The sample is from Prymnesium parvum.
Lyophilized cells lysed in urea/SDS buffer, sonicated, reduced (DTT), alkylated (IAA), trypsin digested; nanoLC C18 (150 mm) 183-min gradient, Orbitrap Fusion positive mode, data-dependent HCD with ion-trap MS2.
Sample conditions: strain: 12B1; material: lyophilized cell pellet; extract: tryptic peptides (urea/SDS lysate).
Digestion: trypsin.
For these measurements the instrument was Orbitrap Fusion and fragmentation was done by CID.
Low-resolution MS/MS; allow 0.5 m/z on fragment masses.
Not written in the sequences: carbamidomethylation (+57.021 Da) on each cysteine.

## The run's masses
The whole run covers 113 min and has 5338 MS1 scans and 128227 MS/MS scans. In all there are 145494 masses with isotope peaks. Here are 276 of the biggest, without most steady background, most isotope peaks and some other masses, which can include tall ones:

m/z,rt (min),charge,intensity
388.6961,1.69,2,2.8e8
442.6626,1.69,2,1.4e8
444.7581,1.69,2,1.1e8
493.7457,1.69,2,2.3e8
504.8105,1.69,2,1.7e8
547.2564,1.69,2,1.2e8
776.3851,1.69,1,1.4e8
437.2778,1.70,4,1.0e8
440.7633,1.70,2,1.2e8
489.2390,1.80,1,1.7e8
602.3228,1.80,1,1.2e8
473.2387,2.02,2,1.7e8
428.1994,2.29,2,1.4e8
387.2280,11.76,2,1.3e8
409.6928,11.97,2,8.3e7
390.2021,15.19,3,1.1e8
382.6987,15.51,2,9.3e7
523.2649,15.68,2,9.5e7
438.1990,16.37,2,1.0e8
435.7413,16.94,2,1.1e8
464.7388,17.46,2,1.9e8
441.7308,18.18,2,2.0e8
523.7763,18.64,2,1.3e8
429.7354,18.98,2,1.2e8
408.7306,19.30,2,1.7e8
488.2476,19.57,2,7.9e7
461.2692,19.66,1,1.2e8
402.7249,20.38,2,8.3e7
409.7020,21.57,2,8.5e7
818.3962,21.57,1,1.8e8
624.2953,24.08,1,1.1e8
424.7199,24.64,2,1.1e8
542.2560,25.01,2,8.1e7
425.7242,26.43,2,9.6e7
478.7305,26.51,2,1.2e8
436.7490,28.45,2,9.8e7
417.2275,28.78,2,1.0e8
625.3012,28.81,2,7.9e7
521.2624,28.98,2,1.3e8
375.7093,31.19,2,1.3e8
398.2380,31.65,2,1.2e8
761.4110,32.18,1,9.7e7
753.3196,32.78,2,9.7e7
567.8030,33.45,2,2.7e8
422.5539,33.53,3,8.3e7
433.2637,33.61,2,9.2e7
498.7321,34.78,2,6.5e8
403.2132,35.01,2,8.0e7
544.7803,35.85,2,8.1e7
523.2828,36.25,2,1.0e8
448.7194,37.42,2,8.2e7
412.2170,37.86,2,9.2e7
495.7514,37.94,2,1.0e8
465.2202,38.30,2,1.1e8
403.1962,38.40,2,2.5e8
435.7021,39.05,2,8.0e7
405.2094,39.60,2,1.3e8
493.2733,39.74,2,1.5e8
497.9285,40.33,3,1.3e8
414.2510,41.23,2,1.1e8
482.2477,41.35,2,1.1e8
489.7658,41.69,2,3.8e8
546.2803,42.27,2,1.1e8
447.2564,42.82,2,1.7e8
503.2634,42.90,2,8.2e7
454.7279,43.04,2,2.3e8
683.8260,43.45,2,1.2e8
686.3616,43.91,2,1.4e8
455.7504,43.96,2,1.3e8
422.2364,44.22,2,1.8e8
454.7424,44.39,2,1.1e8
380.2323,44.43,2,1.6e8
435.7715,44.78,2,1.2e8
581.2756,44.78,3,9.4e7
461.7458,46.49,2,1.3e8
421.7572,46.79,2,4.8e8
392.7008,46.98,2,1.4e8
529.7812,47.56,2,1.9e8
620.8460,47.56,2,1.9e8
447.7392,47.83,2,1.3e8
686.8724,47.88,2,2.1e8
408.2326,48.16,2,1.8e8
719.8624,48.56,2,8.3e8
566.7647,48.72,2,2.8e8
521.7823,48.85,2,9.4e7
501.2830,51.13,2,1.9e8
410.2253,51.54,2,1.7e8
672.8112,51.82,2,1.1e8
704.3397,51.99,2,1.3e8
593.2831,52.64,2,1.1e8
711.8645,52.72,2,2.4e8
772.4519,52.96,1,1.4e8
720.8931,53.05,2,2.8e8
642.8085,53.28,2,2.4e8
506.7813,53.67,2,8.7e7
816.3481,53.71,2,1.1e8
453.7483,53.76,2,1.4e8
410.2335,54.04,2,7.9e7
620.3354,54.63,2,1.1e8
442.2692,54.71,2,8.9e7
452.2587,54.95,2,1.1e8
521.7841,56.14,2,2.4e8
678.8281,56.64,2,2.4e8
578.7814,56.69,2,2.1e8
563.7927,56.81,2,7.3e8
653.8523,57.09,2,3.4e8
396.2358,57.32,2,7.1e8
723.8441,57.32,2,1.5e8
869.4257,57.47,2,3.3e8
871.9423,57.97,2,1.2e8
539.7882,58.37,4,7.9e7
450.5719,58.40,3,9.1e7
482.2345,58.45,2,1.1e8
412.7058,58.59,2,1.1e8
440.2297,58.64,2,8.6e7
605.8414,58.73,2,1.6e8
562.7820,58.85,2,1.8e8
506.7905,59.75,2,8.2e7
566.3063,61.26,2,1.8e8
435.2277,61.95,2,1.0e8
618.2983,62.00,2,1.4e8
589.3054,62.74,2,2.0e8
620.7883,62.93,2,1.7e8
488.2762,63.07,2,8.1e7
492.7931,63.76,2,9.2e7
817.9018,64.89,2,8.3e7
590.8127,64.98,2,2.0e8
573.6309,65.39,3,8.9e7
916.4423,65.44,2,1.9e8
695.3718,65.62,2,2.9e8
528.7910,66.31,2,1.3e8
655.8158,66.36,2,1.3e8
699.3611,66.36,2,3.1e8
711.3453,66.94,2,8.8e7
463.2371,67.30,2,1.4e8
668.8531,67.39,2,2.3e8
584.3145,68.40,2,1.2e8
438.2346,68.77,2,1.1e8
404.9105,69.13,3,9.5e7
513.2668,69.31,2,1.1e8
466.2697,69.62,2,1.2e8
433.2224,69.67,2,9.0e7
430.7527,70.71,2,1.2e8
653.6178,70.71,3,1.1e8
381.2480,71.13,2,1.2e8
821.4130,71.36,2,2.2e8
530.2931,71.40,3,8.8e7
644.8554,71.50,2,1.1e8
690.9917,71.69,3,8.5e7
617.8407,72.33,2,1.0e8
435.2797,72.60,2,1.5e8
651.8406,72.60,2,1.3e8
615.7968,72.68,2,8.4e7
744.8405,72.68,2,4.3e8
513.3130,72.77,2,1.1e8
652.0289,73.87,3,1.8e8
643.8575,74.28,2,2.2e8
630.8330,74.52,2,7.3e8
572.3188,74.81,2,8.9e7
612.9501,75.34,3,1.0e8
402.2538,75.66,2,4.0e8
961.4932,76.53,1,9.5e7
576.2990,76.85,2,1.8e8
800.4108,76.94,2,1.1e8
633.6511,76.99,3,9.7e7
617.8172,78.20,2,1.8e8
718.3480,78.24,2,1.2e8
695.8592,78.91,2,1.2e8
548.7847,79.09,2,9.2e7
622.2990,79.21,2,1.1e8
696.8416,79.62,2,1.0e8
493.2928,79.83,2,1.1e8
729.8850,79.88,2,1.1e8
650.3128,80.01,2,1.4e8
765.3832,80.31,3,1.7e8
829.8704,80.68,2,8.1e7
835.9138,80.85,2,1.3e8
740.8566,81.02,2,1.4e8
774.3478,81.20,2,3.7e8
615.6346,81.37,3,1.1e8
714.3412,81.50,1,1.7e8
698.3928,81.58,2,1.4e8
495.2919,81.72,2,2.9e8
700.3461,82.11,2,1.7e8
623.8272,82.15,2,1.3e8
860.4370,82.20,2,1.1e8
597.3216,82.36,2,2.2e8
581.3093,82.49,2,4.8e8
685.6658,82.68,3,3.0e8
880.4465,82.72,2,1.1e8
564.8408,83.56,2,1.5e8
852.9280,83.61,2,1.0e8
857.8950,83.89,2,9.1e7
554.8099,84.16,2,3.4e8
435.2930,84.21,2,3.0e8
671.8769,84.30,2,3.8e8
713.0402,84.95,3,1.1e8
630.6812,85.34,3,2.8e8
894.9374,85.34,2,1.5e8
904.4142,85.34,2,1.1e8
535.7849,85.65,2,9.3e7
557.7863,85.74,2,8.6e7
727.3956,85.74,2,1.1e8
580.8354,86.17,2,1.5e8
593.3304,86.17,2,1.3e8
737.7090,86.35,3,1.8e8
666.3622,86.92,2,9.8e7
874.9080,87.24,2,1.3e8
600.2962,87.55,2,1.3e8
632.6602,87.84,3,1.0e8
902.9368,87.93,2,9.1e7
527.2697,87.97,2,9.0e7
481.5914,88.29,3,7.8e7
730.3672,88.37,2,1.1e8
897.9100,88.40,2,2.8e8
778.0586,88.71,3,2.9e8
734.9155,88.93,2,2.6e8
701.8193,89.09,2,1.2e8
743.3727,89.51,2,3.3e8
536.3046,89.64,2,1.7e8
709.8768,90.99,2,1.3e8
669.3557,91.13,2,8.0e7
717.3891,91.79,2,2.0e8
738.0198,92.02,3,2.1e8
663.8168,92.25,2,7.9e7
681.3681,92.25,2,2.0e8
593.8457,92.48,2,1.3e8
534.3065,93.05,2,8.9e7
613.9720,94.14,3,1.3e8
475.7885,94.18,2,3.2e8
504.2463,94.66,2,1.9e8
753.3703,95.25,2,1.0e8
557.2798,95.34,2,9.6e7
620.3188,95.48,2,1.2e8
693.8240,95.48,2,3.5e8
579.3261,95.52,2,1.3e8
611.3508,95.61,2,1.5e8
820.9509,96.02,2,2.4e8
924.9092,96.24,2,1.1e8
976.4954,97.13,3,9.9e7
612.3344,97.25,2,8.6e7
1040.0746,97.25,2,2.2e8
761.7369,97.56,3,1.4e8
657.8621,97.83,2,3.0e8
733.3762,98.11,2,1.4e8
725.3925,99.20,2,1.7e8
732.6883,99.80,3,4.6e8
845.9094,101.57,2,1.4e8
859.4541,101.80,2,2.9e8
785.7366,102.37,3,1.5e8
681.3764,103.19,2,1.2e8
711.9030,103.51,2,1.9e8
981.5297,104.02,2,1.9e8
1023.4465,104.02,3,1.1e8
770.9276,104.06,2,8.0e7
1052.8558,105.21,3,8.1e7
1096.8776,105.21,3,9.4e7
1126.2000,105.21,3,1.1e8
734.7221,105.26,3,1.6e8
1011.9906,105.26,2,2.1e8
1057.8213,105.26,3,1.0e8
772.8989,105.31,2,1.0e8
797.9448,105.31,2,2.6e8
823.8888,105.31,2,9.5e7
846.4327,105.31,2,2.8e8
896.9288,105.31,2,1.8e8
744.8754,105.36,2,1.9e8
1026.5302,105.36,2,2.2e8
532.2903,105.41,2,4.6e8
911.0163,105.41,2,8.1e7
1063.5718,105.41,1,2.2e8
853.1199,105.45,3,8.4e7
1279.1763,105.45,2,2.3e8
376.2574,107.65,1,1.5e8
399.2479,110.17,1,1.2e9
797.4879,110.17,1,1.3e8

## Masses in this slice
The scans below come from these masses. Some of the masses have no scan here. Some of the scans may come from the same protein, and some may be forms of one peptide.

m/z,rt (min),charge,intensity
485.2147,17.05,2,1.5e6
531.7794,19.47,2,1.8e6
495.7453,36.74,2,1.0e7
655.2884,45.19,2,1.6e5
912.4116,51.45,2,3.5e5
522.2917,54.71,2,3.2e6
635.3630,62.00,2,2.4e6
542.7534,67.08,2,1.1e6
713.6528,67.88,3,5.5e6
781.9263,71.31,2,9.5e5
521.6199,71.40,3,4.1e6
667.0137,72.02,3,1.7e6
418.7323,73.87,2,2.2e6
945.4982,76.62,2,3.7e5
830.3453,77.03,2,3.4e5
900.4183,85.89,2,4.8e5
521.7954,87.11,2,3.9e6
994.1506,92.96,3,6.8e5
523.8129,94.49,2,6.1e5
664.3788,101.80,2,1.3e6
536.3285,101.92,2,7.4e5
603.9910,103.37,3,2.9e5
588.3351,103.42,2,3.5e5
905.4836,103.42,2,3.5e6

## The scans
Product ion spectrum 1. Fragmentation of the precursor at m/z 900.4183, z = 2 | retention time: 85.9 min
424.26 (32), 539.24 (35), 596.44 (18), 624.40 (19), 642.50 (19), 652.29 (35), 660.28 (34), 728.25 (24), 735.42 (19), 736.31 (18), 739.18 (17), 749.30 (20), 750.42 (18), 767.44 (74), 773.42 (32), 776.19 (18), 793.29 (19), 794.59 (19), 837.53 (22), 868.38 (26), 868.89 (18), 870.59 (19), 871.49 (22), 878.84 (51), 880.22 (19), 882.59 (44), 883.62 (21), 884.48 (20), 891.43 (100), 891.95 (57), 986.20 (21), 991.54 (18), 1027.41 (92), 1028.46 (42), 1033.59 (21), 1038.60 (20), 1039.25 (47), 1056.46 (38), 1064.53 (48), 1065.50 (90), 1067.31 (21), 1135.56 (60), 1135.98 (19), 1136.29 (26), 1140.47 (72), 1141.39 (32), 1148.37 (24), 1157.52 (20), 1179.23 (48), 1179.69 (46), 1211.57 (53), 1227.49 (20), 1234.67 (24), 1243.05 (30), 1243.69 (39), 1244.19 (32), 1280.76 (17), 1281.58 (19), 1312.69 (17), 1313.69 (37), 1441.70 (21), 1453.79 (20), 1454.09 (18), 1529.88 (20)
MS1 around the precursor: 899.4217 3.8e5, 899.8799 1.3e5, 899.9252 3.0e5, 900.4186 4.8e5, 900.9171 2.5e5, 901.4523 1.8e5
Candidate: LASSETALEMDLDYNK 99%
Fragment matches: 424.26 = y3, 539.24 = y4, 652.29 = y5, 660.28 = b7, 749.30 = y6-H2O, 767.44 = y6, 773.42 = b8, 891.43 = precursor-H2O^2, 1027.41 = y8, 1028.46 = y8 iso1, 1033.59 = b10, 1140.47 = y9, 1141.39 = y9 iso1, 1148.37 = b11, 1211.57 = y10, 1312.69 = y11, 1441.70 = y12

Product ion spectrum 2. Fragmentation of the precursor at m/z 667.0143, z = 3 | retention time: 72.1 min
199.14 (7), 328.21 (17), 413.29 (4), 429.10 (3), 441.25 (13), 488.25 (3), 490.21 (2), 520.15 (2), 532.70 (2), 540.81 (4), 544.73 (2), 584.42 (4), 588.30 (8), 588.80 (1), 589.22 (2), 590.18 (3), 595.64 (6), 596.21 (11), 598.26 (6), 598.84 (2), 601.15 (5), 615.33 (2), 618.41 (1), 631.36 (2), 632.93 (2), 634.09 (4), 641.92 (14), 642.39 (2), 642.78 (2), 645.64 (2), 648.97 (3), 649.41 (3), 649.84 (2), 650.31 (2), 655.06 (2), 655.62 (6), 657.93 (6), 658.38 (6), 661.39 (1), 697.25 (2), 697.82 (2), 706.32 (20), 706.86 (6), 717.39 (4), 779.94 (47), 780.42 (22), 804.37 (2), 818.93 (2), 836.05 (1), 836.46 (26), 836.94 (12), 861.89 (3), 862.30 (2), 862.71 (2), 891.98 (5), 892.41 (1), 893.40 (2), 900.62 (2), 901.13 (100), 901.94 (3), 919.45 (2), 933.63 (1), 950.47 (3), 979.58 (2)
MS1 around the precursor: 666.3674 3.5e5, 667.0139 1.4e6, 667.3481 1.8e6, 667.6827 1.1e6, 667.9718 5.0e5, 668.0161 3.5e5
Candidate: VVEIFESDTPGAVAPPKDK 99%
Fragment matches: 199.14 = b2, 328.21 = b3, 441.25 = b4, 490.21 = y10^2, 540.81 = y11^2, 584.42 = y5, 588.30 = b5, 598.26 = y12^2, 641.92 = y13^2, 706.32 = y14^2, 717.39 = b6, 779.94 = y15^2, 836.46 = y16^2, 891.98 = y17-H2O^2, 901.13 = y17^2, 950.47 = y18^2, 979.58 = y10

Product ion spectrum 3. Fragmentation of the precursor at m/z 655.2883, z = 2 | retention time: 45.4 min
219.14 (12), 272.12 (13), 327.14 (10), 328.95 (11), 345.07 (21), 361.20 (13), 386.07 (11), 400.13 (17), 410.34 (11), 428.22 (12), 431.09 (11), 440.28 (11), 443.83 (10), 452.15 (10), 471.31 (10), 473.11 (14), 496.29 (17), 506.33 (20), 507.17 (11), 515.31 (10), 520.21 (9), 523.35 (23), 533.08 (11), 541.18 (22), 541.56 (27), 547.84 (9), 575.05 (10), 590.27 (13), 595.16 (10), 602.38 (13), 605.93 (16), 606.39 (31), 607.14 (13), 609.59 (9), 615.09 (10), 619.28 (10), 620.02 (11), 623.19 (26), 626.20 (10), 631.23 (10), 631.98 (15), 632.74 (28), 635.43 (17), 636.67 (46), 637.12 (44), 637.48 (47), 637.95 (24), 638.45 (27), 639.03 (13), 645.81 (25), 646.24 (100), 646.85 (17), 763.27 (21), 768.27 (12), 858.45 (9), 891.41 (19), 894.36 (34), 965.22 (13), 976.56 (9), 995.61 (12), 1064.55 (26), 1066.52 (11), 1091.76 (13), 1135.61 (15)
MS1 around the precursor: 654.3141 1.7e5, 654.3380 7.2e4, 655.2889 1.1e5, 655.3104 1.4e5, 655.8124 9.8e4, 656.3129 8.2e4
Candidate: no confident match

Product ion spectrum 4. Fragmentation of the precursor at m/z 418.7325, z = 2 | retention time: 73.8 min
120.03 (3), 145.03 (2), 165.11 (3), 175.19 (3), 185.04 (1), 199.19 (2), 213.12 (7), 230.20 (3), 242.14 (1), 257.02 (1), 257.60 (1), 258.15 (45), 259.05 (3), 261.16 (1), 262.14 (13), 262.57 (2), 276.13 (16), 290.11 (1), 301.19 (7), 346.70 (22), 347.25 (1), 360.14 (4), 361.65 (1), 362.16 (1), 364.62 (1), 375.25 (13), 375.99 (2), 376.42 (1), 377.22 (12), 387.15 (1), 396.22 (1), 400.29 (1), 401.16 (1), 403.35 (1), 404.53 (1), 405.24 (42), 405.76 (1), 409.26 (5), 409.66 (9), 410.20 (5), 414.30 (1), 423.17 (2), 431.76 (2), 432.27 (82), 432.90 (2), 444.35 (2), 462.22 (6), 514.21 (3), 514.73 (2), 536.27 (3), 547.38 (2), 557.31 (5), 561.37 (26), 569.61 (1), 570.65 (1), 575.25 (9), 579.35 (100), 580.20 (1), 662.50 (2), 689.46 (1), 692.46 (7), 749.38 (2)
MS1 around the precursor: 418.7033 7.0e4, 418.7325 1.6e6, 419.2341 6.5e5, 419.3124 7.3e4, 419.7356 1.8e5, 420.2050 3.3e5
Candidate: SGLFGLSR 99%
Fragment matches: 120.03 = imm(F), 175.19 = y1, 230.20 = a3, 258.15 = b3, 262.14 = y2, 346.70 = y6^2, 375.25 = y3, 377.22 = a4, 405.24 = b4, 409.66 = precursor-H2O^2, 432.27 = y4, 444.35 = b5-H2O, 462.22 = b5, 547.38 = a6, 557.31 = b6-H2O, 561.37 = y5-H2O, 575.25 = b6, 579.35 = y5, 580.20 = y5 iso1, 692.46 = y6

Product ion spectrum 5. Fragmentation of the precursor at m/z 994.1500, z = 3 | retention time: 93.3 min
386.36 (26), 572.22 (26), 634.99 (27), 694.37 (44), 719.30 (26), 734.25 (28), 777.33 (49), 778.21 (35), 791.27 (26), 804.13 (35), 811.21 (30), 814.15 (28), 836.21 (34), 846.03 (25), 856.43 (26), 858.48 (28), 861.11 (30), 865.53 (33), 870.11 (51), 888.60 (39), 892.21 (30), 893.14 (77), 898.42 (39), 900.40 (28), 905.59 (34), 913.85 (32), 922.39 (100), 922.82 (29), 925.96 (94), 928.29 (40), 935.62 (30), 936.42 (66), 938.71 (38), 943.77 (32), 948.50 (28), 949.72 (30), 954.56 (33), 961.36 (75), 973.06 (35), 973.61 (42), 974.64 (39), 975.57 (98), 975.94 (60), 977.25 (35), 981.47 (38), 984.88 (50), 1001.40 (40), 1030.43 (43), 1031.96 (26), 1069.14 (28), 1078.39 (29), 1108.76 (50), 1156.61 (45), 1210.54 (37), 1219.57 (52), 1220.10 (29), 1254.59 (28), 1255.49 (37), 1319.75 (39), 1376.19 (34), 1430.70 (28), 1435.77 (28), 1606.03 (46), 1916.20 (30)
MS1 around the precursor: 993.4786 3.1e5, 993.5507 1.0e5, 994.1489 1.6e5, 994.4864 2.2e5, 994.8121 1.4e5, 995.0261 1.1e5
Candidate: unassigned

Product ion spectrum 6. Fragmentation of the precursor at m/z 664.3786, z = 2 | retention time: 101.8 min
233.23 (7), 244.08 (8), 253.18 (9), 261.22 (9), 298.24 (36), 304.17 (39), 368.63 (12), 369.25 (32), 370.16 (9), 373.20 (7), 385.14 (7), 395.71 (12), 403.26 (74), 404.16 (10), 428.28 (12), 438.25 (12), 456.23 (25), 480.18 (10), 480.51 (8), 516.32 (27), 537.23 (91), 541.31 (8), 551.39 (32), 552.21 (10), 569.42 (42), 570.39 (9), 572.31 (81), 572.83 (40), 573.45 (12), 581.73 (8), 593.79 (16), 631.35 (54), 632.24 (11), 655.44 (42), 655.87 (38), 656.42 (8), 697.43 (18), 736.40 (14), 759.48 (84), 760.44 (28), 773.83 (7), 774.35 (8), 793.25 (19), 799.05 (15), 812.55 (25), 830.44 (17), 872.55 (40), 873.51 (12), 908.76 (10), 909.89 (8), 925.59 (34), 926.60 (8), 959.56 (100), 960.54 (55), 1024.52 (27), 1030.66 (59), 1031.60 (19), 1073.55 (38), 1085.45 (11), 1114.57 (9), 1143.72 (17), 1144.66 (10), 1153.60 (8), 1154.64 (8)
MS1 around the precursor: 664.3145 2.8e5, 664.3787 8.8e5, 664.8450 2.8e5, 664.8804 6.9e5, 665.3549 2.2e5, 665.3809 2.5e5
Candidate: AILASLQDIVER 99%
Fragment matches: 298.24 = b3, 304.17 = y2, 369.25 = b4, 370.16 = b4 iso1, 385.14 = y3-H2O, 403.26 = y3, 404.16 = y3 iso1, 428.28 = a5, 438.25 = b5-H2O, 456.23 = b5, 480.51 = y8^2, 516.32 = y4, 541.31 = a6, 551.39 = b6-H2O, 552.21 = b6-H2O iso1, 569.42 = b6, 570.39 = b6 iso1, 572.31 = y10^2, 631.35 = y5, 632.24 = y5 iso1, 655.44 = precursor-H2O^2, 697.43 = b7, 759.48 = y6, 760.44 = y6 iso1, 812.55 = b8, 872.55 = y7, 873.51 = y7 iso1, 925.59 = b9, 926.60 = b9 iso1, 959.56 = y8, 960.54 = y8 iso1, 1024.52 = b10, 1030.66 = y9, 1031.60 = y9 iso1, 1143.72 = y10, 1144.66 = y10 iso1, 1153.60 = b11

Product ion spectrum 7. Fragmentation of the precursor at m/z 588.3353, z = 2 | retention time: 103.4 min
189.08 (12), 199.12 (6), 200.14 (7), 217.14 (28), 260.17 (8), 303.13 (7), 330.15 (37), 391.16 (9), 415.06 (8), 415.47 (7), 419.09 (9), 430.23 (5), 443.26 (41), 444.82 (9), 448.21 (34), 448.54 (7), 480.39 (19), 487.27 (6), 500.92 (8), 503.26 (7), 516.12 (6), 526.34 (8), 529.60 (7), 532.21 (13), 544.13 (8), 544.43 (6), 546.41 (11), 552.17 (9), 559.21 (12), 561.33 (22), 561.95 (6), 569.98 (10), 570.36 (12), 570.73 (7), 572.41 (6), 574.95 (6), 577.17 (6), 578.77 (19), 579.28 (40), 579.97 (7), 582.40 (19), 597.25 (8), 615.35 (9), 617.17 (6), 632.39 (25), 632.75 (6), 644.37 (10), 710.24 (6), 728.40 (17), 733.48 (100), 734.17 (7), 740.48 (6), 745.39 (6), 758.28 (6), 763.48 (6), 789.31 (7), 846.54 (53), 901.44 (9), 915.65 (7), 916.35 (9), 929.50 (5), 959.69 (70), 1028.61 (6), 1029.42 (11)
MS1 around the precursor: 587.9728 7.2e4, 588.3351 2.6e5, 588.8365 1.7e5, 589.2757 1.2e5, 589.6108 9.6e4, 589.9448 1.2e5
Candidate: SELITALGMLK 99%
Fragment matches: 189.08 = a2, 199.12 = b2-H2O, 217.14 = b2, 260.17 = y2, 330.15 = b3, 391.16 = y3, 430.23 = y4-H2O, 443.26 = b4, 448.21 = y4, 480.39 = y9^2, 526.34 = b5-H2O, 561.33 = y5, 579.28 = precursor-H2O^2, 597.25 = b6-H2O, 615.35 = b6, 632.39 = y6, 728.40 = b7, 733.48 = y7, 846.54 = y8, 916.35 = b9, 959.69 = y9, 1029.42 = b10

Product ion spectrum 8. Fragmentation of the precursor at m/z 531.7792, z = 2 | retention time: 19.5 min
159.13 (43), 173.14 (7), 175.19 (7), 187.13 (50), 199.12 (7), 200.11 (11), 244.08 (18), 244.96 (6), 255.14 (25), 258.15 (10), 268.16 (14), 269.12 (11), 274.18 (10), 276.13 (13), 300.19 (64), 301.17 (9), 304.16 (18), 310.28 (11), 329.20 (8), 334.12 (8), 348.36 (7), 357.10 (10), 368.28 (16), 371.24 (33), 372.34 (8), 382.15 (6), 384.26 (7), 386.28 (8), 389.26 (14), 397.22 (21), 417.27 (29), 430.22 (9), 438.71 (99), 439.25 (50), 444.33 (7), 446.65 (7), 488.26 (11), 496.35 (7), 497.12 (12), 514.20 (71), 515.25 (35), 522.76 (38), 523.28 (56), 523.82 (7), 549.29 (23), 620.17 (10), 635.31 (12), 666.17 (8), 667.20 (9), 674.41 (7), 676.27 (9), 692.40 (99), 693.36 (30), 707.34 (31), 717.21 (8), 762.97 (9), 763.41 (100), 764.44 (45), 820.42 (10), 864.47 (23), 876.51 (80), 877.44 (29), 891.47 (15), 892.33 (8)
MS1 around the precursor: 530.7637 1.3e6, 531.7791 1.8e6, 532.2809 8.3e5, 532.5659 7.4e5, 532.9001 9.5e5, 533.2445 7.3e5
Candidate: SVIAGTHSYK 99%
Fragment matches: 159.13 = a2, 187.13 = b2, 300.19 = b3, 310.28 = y2, 371.24 = b4, 372.34 = b4 iso1, 382.15 = y7^2, 397.22 = y3, 438.71 = y8^2, 488.26 = y9^2, 523.28 = precursor-H2O^2, 635.31 = y5, 674.41 = y6-H2O, 692.40 = y6, 693.36 = y6 iso1, 763.41 = y7, 764.44 = y7 iso1, 876.51 = y8, 877.44 = y8 iso1

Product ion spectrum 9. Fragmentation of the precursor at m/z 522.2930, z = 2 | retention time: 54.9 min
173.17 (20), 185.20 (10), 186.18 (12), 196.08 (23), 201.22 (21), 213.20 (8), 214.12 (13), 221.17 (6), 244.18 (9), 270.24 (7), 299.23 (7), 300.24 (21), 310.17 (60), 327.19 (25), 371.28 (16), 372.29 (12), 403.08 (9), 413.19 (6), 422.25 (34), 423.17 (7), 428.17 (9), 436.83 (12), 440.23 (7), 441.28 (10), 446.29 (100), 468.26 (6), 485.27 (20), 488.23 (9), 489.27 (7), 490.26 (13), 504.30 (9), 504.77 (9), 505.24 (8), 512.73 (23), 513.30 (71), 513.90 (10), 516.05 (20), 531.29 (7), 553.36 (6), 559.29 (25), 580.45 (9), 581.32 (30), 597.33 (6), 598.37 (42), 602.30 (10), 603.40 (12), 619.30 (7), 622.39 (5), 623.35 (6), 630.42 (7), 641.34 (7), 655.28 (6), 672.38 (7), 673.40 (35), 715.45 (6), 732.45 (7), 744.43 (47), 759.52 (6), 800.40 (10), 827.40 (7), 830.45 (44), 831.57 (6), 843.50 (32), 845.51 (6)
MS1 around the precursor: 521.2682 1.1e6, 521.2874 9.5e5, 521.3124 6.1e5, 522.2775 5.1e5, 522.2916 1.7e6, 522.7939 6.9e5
Candidate: SLVANLPSSR 99%
Fragment matches: 173.17 = a2, 201.22 = b2, 244.18 = y2-H2O, 300.24 = b3, 371.28 = b4, 422.25 = y8^2, 446.29 = y4, 468.26 = b5-NH3, 485.27 = b5, 513.30 = precursor-H2O^2, 559.29 = y5, 580.45 = b6-H2O, 581.32 = b6-NH3, 598.37 = b6, 673.40 = y6, 744.43 = y7, 843.50 = y8

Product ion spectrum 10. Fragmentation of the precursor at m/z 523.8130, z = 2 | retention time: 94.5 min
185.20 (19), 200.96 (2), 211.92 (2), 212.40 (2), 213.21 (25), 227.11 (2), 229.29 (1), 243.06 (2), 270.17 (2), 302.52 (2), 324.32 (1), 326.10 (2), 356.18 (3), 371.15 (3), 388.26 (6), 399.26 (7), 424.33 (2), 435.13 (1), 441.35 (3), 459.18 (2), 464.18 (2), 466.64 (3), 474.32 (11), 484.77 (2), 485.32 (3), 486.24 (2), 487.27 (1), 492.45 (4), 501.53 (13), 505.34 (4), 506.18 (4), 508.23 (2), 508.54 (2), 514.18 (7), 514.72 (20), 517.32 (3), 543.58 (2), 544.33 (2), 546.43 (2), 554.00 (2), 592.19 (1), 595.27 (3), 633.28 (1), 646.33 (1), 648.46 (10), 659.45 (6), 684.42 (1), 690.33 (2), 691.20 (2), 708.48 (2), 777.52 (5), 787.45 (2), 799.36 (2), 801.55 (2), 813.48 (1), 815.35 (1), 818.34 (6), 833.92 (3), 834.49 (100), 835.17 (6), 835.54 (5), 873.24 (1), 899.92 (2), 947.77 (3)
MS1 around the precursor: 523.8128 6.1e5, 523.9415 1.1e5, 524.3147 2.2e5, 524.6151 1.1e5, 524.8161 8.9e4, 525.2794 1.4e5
Candidate: VLGEFLGALK 99%
Fragment matches: 185.20 = a2, 213.21 = b2, 388.26 = y4, 399.26 = b4, 474.32 = y9^2, 501.53 = y5, 514.72 = precursor-H2O^2, 546.43 = b5, 648.46 = y6, 659.45 = b6, 777.52 = y7, 834.49 = y8

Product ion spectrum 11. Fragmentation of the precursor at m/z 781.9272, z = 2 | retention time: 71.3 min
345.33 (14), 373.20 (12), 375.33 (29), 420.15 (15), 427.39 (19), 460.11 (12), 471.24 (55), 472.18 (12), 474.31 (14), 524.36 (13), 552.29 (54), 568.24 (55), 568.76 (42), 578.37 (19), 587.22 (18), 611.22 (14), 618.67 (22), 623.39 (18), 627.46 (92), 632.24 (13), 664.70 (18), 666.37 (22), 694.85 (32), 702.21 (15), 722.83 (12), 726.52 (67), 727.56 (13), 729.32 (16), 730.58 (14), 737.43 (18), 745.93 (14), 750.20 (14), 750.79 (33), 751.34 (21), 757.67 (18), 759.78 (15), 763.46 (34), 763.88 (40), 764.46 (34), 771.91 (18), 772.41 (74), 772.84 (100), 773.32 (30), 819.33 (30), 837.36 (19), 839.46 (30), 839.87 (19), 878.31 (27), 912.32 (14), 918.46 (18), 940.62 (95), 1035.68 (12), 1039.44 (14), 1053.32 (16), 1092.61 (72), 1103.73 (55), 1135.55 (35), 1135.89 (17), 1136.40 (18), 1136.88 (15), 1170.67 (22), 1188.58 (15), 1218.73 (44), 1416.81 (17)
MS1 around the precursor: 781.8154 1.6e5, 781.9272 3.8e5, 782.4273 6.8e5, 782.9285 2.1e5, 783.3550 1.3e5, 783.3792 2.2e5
Candidate: SSGLDYTIVRPGGLK 99%
Fragment matches: 345.33 = b4, 460.11 = b5, 471.24 = y5, 472.18 = y5 iso1, 552.29 = y10^2, 623.39 = b6, 627.46 = y6, 666.37 = y12^2, 694.85 = y13^2, 726.52 = y7, 727.56 = y7 iso1, 772.84 = precursor-H2O^2, 819.33 = b8-H2O, 837.36 = b8, 839.46 = y8, 918.46 = b9-H2O, 940.62 = y9, 1092.61 = b10, 1103.73 = y10, 1218.73 = y11, 1416.81 = b14

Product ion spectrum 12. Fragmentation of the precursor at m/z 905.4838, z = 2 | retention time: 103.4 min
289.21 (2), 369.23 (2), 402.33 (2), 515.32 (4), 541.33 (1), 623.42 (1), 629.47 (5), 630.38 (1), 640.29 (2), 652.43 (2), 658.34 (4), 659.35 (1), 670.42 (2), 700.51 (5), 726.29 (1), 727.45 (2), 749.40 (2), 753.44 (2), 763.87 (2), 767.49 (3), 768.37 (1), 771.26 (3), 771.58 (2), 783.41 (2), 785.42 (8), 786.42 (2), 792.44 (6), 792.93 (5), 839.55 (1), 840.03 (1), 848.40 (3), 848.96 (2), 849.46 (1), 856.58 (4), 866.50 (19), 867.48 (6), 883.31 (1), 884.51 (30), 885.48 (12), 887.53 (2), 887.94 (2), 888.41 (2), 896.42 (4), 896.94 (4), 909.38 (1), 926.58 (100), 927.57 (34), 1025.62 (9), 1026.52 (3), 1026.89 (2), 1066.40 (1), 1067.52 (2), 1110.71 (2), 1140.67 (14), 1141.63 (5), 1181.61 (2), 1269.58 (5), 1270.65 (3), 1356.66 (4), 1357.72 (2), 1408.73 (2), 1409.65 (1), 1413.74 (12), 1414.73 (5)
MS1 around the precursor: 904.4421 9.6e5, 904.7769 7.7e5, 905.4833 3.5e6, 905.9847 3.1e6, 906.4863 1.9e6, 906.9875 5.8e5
Candidate: LLGLGSEDVPEANLLNR 99%
Fragment matches: 289.21 = y2, 369.23 = a4, 402.33 = y3, 515.32 = y4, 629.47 = y5, 630.38 = y5 iso1, 652.43 = b7-H2O, 670.42 = b7, 700.51 = y6, 767.49 = b8-H2O, 768.37 = b8-H2O iso1, 783.41 = y15-H2O^2, 785.42 = b8, 786.42 = b8 iso1, 792.44 = y15^2, 856.58 = a9, 866.50 = b9-H2O, 867.48 = b9-H2O iso1, 884.51 = b9, 885.48 = b9 iso1, 896.42 = precursor-H2O^2, 926.58 = y8, 927.57 = y8 iso1, 1025.62 = y9, 1026.52 = y9 iso1, 1140.67 = y10, 1141.63 = y10 iso1, 1181.61 = b12, 1269.58 = y11, 1270.65 = y11 iso1, 1356.66 = y12, 1357.72 = y12 iso1, 1408.73 = b14, 1409.65 = b14 iso1, 1413.74 = y13, 1414.73 = y13 iso1

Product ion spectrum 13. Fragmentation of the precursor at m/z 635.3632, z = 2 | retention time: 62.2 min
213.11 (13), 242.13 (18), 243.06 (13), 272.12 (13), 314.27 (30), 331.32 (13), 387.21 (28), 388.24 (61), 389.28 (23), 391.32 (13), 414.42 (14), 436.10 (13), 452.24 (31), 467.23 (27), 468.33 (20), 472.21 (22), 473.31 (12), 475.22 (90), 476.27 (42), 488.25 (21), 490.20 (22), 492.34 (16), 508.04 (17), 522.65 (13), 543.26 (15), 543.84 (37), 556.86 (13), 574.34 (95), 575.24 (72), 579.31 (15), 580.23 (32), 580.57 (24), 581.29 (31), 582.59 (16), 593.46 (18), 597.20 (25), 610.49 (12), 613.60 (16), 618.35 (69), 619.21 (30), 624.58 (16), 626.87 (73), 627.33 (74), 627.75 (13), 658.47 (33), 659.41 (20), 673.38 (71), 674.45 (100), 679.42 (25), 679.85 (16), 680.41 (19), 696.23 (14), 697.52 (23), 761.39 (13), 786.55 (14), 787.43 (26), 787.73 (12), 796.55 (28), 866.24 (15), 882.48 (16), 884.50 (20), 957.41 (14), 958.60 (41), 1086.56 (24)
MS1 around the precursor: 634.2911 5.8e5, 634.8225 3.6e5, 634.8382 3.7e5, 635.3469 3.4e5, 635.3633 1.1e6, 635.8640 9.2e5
Candidate: LAGAGNLVVSGGVR 99%
Fragment matches: 242.13 = b3, 331.32 = y3, 388.24 = y4, 467.23 = b6-NH3, 475.22 = y5, 543.26 = y12^2, 574.34 = y6, 579.31 = b7-H2O, 597.20 = b7, 627.33 = precursor-NH3^2, 673.38 = y7, 679.42 = b8-NH3, 786.55 = y8, 882.48 = b10, 957.41 = y10

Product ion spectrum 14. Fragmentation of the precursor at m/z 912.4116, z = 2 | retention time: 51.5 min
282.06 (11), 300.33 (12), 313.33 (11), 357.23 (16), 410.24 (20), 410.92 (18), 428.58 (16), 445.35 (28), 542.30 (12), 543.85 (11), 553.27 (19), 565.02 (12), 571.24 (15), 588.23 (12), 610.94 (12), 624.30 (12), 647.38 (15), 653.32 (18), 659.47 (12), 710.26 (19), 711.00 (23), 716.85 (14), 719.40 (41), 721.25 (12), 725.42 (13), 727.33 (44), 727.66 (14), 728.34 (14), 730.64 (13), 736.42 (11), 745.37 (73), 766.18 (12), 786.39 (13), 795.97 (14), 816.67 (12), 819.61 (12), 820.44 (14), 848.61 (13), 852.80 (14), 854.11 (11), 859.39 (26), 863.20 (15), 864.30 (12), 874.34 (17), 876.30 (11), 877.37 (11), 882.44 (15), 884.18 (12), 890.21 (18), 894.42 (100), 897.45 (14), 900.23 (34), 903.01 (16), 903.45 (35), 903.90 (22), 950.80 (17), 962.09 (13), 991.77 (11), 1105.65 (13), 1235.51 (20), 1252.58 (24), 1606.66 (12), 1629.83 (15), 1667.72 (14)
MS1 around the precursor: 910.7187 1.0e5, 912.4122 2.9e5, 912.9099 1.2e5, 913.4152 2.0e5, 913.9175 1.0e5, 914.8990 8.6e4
Candidate: (+42.01)-ASVGSQFSTGDQGDNRR 85%
Fragment matches: 300.33 = b3, 313.33 = y2-H2O, 357.23 = b4, 445.35 = y3, 542.30 = y4-H2O, 553.27 = y10^2, 719.40 = b7, 727.33 = y6-H2O, 745.37 = y6, 903.45 = precursor-H2O^2, 1105.65 = y10, 1252.58 = y11

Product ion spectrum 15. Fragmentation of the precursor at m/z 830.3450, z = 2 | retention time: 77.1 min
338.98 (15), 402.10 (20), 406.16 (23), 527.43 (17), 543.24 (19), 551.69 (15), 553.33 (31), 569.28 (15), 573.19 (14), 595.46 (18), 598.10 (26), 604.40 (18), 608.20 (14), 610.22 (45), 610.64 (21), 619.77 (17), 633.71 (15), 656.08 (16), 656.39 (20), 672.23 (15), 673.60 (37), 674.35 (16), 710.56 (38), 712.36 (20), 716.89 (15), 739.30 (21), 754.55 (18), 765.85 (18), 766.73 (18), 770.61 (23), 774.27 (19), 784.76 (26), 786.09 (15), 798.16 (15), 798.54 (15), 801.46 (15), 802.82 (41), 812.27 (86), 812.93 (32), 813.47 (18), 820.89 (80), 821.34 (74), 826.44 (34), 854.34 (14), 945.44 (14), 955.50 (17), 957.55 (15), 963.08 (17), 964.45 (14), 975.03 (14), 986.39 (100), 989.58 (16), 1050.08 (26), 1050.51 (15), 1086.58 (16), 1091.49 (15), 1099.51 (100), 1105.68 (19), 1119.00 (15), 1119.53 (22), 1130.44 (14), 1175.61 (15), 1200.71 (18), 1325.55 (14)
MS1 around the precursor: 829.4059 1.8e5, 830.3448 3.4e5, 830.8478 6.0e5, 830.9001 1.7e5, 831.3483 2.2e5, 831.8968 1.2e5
Candidate: ESACILCSEGFACR 99%
Fragment matches: 406.16 = y3, 543.24 = b5-H2O, 553.33 = y4, 610.22 = y5, 656.39 = b6-H2O, 739.30 = y6, 765.85 = y13^2, 820.89 = precursor-H2O^2, 826.44 = y7, 986.39 = y8, 1050.51 = b9, 1099.51 = y9, 1325.55 = b12

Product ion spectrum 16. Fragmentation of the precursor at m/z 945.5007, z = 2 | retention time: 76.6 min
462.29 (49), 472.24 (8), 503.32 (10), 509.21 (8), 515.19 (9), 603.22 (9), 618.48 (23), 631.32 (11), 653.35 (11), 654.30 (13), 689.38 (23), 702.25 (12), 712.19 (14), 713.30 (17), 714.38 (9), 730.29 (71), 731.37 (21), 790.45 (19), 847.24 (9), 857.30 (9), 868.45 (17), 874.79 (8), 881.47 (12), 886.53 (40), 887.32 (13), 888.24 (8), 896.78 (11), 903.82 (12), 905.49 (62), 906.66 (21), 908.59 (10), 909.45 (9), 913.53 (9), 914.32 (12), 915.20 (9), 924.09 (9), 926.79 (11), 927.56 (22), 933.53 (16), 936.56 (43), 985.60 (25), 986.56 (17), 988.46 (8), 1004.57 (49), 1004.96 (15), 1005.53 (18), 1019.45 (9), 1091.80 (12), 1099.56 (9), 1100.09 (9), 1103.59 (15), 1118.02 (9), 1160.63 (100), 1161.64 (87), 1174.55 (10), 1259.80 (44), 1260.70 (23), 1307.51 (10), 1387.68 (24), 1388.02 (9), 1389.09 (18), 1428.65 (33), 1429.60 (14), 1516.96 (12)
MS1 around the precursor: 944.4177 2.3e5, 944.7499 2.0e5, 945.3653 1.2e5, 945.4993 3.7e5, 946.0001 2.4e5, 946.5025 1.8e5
Candidate: GAM(+15.99)VQQVGVVDTAGVTLTK 99%
Fragment matches: 462.29 = y4, 503.32 = b5, 603.22 = a6, 618.48 = y6, 631.32 = b6, 689.38 = y7, 702.25 = a7, 712.19 = b7-H2O, 713.30 = b7-NH3, 714.38 = b7-NH3 iso1, 730.29 = b7, 731.37 = b7 iso1, 790.45 = y8, 868.45 = b9-H2O, 881.47 = y17^2, 886.53 = b9, 905.49 = y9, 906.66 = y9 iso1, 936.56 = precursor-H2O^2, 985.60 = b10, 986.56 = b10 iso1, 1004.57 = y10, 1103.59 = y11, 1160.63 = y12, 1161.64 = y12 iso1, 1259.80 = y13, 1260.70 = y13 iso1, 1387.68 = y14, 1428.65 = b15, 1429.60 = b15 iso1

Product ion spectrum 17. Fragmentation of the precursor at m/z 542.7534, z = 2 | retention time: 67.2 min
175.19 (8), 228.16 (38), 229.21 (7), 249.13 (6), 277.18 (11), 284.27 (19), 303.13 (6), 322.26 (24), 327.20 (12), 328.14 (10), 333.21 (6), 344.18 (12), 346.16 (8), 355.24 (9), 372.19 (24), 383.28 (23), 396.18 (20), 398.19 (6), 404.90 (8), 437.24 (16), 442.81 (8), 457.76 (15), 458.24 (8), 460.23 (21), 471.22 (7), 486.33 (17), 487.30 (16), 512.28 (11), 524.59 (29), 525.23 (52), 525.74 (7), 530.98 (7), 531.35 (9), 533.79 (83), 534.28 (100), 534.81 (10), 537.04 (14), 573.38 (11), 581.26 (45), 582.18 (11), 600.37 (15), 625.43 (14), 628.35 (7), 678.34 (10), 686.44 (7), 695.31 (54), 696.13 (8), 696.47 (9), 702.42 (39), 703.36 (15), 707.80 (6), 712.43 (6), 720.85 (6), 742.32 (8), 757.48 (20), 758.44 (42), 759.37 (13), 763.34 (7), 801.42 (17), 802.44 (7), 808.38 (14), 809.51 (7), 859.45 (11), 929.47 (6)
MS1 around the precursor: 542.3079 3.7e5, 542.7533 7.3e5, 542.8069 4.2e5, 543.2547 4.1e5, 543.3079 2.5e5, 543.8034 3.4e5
Candidate: EFINGSDFR 99%
Fragment matches: 175.19 = y1, 249.13 = a2, 277.18 = b2, 322.26 = y2, 372.19 = b3-H2O, 404.90 = y7^2, 437.24 = y3, 486.33 = b4-H2O, 533.79 = precursor-H2O^2, 581.26 = y5, 582.18 = y5 iso1, 695.31 = y6, 696.13 = y6 iso1, 763.34 = b7, 808.38 = y7, 809.51 = y7 iso1

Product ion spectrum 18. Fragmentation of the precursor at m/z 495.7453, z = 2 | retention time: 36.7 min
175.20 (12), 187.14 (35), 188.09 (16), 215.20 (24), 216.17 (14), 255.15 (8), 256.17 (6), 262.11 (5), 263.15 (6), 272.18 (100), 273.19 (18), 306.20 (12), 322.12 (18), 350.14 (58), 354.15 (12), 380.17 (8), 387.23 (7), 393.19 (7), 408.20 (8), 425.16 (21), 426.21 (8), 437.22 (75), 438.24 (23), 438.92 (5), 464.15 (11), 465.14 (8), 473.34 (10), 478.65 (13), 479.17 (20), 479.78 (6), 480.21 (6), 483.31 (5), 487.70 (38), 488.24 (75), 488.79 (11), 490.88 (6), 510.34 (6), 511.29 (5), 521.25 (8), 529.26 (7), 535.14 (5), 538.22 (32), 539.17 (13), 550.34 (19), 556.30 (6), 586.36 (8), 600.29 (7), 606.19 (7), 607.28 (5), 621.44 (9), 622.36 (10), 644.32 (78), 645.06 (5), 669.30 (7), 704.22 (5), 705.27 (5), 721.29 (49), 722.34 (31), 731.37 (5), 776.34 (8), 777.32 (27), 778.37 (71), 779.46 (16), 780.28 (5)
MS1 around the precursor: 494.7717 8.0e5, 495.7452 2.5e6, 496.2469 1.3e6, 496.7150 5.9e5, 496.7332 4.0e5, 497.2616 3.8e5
Candidate: unassigned

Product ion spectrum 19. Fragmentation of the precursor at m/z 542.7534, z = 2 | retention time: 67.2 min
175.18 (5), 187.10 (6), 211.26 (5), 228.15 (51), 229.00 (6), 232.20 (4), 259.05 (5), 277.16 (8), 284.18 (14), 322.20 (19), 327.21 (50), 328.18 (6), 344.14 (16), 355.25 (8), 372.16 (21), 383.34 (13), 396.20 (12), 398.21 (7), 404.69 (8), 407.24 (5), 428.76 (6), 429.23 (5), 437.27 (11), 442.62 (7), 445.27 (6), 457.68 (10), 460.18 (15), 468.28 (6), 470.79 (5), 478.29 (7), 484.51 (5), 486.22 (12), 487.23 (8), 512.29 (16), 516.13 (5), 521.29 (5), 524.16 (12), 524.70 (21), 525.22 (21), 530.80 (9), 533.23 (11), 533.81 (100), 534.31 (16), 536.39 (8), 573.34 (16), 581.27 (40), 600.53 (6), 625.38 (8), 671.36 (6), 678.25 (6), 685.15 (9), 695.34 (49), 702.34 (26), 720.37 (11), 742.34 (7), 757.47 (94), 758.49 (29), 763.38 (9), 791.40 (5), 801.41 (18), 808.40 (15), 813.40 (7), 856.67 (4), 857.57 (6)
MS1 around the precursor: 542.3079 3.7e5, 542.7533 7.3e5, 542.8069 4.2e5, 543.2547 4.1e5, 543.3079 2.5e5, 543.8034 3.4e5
Same precursor as scan 17 and at about the same time. Recurring here: that scan's b7, y1, y2, y3, y5, y6, y7 and y7^2.
Candidate: EFINGSDFR 99%
Fragment matches: 175.18 = y1, 259.05 = b2-H2O, 277.16 = b2, 322.20 = y2, 372.16 = b3-H2O, 404.69 = y7^2, 437.27 = y3, 478.29 = y8^2, 486.22 = b4-H2O, 524.16 = y4, 533.81 = precursor-H2O^2, 581.27 = y5, 678.25 = y6-NH3, 695.34 = y6, 763.38 = b7, 791.40 = y7-NH3, 808.40 = y7

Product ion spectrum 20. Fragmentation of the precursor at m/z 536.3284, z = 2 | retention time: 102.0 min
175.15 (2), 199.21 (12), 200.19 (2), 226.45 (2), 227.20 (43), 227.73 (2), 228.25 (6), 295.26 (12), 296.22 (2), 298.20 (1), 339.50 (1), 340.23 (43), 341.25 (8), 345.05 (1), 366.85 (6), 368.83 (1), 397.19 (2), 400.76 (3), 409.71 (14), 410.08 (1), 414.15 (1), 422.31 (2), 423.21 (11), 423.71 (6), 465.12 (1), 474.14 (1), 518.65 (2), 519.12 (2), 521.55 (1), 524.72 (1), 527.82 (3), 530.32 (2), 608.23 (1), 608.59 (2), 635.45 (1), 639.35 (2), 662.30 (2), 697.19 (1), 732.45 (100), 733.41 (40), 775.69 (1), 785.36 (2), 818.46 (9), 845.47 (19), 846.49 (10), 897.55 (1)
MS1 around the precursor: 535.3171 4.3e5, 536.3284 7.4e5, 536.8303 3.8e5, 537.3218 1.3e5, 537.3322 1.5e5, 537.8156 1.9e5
Candidate: LLIPVFVDR 90%
Fragment matches: 199.21 = a2, 227.20 = b2, 340.23 = b3, 366.85 = y6^2, 423.21 = y7^2, 732.45 = y6, 733.41 = y6 iso1, 845.47 = y7, 846.49 = y7 iso1

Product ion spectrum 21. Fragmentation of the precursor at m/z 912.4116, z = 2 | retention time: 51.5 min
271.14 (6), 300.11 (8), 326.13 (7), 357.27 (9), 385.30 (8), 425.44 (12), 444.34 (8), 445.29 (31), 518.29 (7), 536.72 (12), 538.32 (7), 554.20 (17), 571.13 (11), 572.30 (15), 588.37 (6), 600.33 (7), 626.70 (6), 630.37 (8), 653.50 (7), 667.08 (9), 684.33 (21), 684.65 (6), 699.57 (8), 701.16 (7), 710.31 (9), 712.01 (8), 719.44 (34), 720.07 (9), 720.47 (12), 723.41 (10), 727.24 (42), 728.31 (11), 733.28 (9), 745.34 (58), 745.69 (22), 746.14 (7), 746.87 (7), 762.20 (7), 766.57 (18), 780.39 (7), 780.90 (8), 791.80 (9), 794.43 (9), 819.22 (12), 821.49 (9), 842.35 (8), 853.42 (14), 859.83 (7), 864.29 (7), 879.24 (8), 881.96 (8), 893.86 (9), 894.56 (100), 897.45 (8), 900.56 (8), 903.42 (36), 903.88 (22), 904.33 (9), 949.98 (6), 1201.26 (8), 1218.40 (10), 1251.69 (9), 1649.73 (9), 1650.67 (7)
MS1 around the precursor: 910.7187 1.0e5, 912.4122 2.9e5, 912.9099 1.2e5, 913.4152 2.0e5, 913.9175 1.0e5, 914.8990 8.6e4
The same precursor as scan 14 and at about the same time. The peaks in common include scan 14's b3, b4, b7, y3 and y6.
Candidate: (+42.01)-ASVGSQFSTGDQGDNRR 90%
Fragment matches: 300.11 = b3, 357.27 = b4, 444.34 = b5, 445.29 = y3, 554.20 = b6-H2O, 572.30 = b6, 600.33 = y5-NH3, 626.70 = y11^2, 719.44 = b7, 745.34 = y6, 842.35 = y7-H2O, 900.56 = y8-NH3, 903.42 = precursor-H2O^2, 1649.73 = b16, 1650.67 = b16 iso1

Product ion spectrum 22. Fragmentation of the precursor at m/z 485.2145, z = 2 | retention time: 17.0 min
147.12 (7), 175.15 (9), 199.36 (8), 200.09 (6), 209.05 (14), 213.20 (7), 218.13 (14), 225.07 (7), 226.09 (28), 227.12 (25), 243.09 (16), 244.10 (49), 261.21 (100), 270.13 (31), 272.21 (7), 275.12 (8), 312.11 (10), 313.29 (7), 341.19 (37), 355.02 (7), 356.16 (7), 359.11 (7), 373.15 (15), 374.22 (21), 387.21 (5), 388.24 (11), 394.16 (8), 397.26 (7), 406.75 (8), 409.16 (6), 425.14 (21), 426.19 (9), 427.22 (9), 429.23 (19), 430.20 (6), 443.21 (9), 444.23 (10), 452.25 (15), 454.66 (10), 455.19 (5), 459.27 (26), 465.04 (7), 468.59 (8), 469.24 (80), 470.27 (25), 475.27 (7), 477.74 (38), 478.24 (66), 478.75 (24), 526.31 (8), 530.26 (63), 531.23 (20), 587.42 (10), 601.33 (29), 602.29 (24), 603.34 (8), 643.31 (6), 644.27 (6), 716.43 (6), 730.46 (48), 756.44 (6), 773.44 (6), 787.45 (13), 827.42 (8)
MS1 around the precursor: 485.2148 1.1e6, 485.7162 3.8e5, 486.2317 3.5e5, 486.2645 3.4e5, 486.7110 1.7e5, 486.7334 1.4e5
Candidate: no reliable match

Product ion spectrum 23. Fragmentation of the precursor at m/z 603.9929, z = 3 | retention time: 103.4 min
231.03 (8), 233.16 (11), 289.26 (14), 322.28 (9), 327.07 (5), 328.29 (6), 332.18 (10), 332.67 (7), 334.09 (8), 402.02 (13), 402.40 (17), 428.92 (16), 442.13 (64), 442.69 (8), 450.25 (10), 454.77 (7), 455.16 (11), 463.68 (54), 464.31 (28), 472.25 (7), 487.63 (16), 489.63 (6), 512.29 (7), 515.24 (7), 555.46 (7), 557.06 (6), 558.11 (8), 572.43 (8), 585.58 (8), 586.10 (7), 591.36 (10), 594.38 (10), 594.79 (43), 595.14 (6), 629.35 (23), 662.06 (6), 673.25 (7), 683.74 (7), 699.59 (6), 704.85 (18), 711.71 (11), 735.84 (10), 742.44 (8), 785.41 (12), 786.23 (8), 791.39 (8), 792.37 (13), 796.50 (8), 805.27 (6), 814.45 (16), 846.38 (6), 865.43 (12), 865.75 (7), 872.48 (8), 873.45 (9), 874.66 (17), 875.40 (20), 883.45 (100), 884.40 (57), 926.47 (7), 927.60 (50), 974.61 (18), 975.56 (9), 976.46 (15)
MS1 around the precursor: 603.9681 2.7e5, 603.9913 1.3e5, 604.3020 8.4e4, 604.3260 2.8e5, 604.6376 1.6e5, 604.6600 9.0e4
The same neutral mass as scan 12, in a different charge state and at about the same time. The peaks in common include scan 12's b8, y2, y3, y4, y5, y8 and y15^2.
Candidate: LLGLGSEDVPEANLLNR 99%
Fragment matches: 289.26 = y2, 402.40 = y3, 442.69 = b9^2, 463.68 = y8^2, 515.24 = y4, 591.36 = b12^2, 629.35 = y5, 704.85 = b14^2, 785.41 = b8, 792.37 = y15^2, 926.47 = y8

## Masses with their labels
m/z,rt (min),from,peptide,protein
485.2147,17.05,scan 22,unknown,-
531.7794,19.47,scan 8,SVIAGTHSYK,Calmodulin (A0AB34IZV6)
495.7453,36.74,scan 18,unknown,-
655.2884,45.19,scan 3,unknown,-
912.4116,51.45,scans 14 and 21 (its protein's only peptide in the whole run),(+42.01)-ASVGSQFSTGDQGDNRR,60S ribosomal export protein NMD3 (A0AB34JQ34) (rests on one peptide)
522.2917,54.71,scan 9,SLVANLPSSR,Calmodulin (A0AB34IZV6)
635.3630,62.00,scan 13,LAGAGNLVVSGGVR,NAD(P)-binding domain-containing protein (A0AB34JXU5)
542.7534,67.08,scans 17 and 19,EFINGSDFR,Calmodulin (A0AB34IZV6)
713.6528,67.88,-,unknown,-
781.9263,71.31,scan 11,SSGLDYTIVRPGGLK,NAD(P)-binding domain-containing protein (A0AB34JXU5)
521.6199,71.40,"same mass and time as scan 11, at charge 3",SSGLDYTIVRPGGLK,NAD(P)-binding domain-containing protein (A0AB34JXU5)
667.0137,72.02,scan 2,VVEIFESDTPGAVAPPKDK,NAD(P)-binding domain-containing protein (A0AB34JXU5)
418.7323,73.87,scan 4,SGLFGLSR,Calmodulin (A0AB34IZV6)
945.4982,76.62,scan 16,GAM(+15.99)VQQVGVVDTAGVTLTK,NAD(P)-binding domain-containing protein (A0AB34JXU5)
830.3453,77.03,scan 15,ESACILCSEGFACR,TIR domain-containing protein (A0AB34J0N1)
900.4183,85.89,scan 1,LASSETALEMDLDYNK,Calmodulin (A0AB34IZV6)
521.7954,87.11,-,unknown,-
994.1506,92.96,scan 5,unknown,-
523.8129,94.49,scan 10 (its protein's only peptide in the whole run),VLGEFLGALK,Uncharacterized protein (A0AB34J5I8) (rests on one peptide)
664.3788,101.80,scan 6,AILASLQDIVER,TIR domain-containing protein (A0AB34J0N1)
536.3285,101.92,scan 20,LLIPVFVDR,TIR domain-containing protein (A0AB34J0N1)
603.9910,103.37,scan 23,LLGLGSEDVPEANLLNR,Calmodulin (A0AB34IZV6)
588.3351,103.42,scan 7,SELITALGMLK,a variant or close relative of Calmodulin (A0AB34IZV6)
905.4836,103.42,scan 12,LLGLGSEDVPEANLLNR,Calmodulin (A0AB34IZV6)

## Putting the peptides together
- Scans 1, 4, 7, 8, 9, 12, 17, 19 and 23: 7 peptides of Calmodulin (AB1Y20_006987, A0AB34IZV6) or of its close relatives.
- Scans 2, 11, 13 and 16: 4 peptides of NAD(P)-binding domain-containing protein (AB1Y20_020616, A0AB34JXU5). These scans cover residues 83-96, 114-132, 237-251 and 294-312 of its 319 residues.
- Scans 6, 15 and 20: 3 peptides of TIR domain-containing protein (AB1Y20_005755, A0AB34J0N1). These scans cover residues 276-289, 1160-1171 and 1530-1538 of its 1665 residues.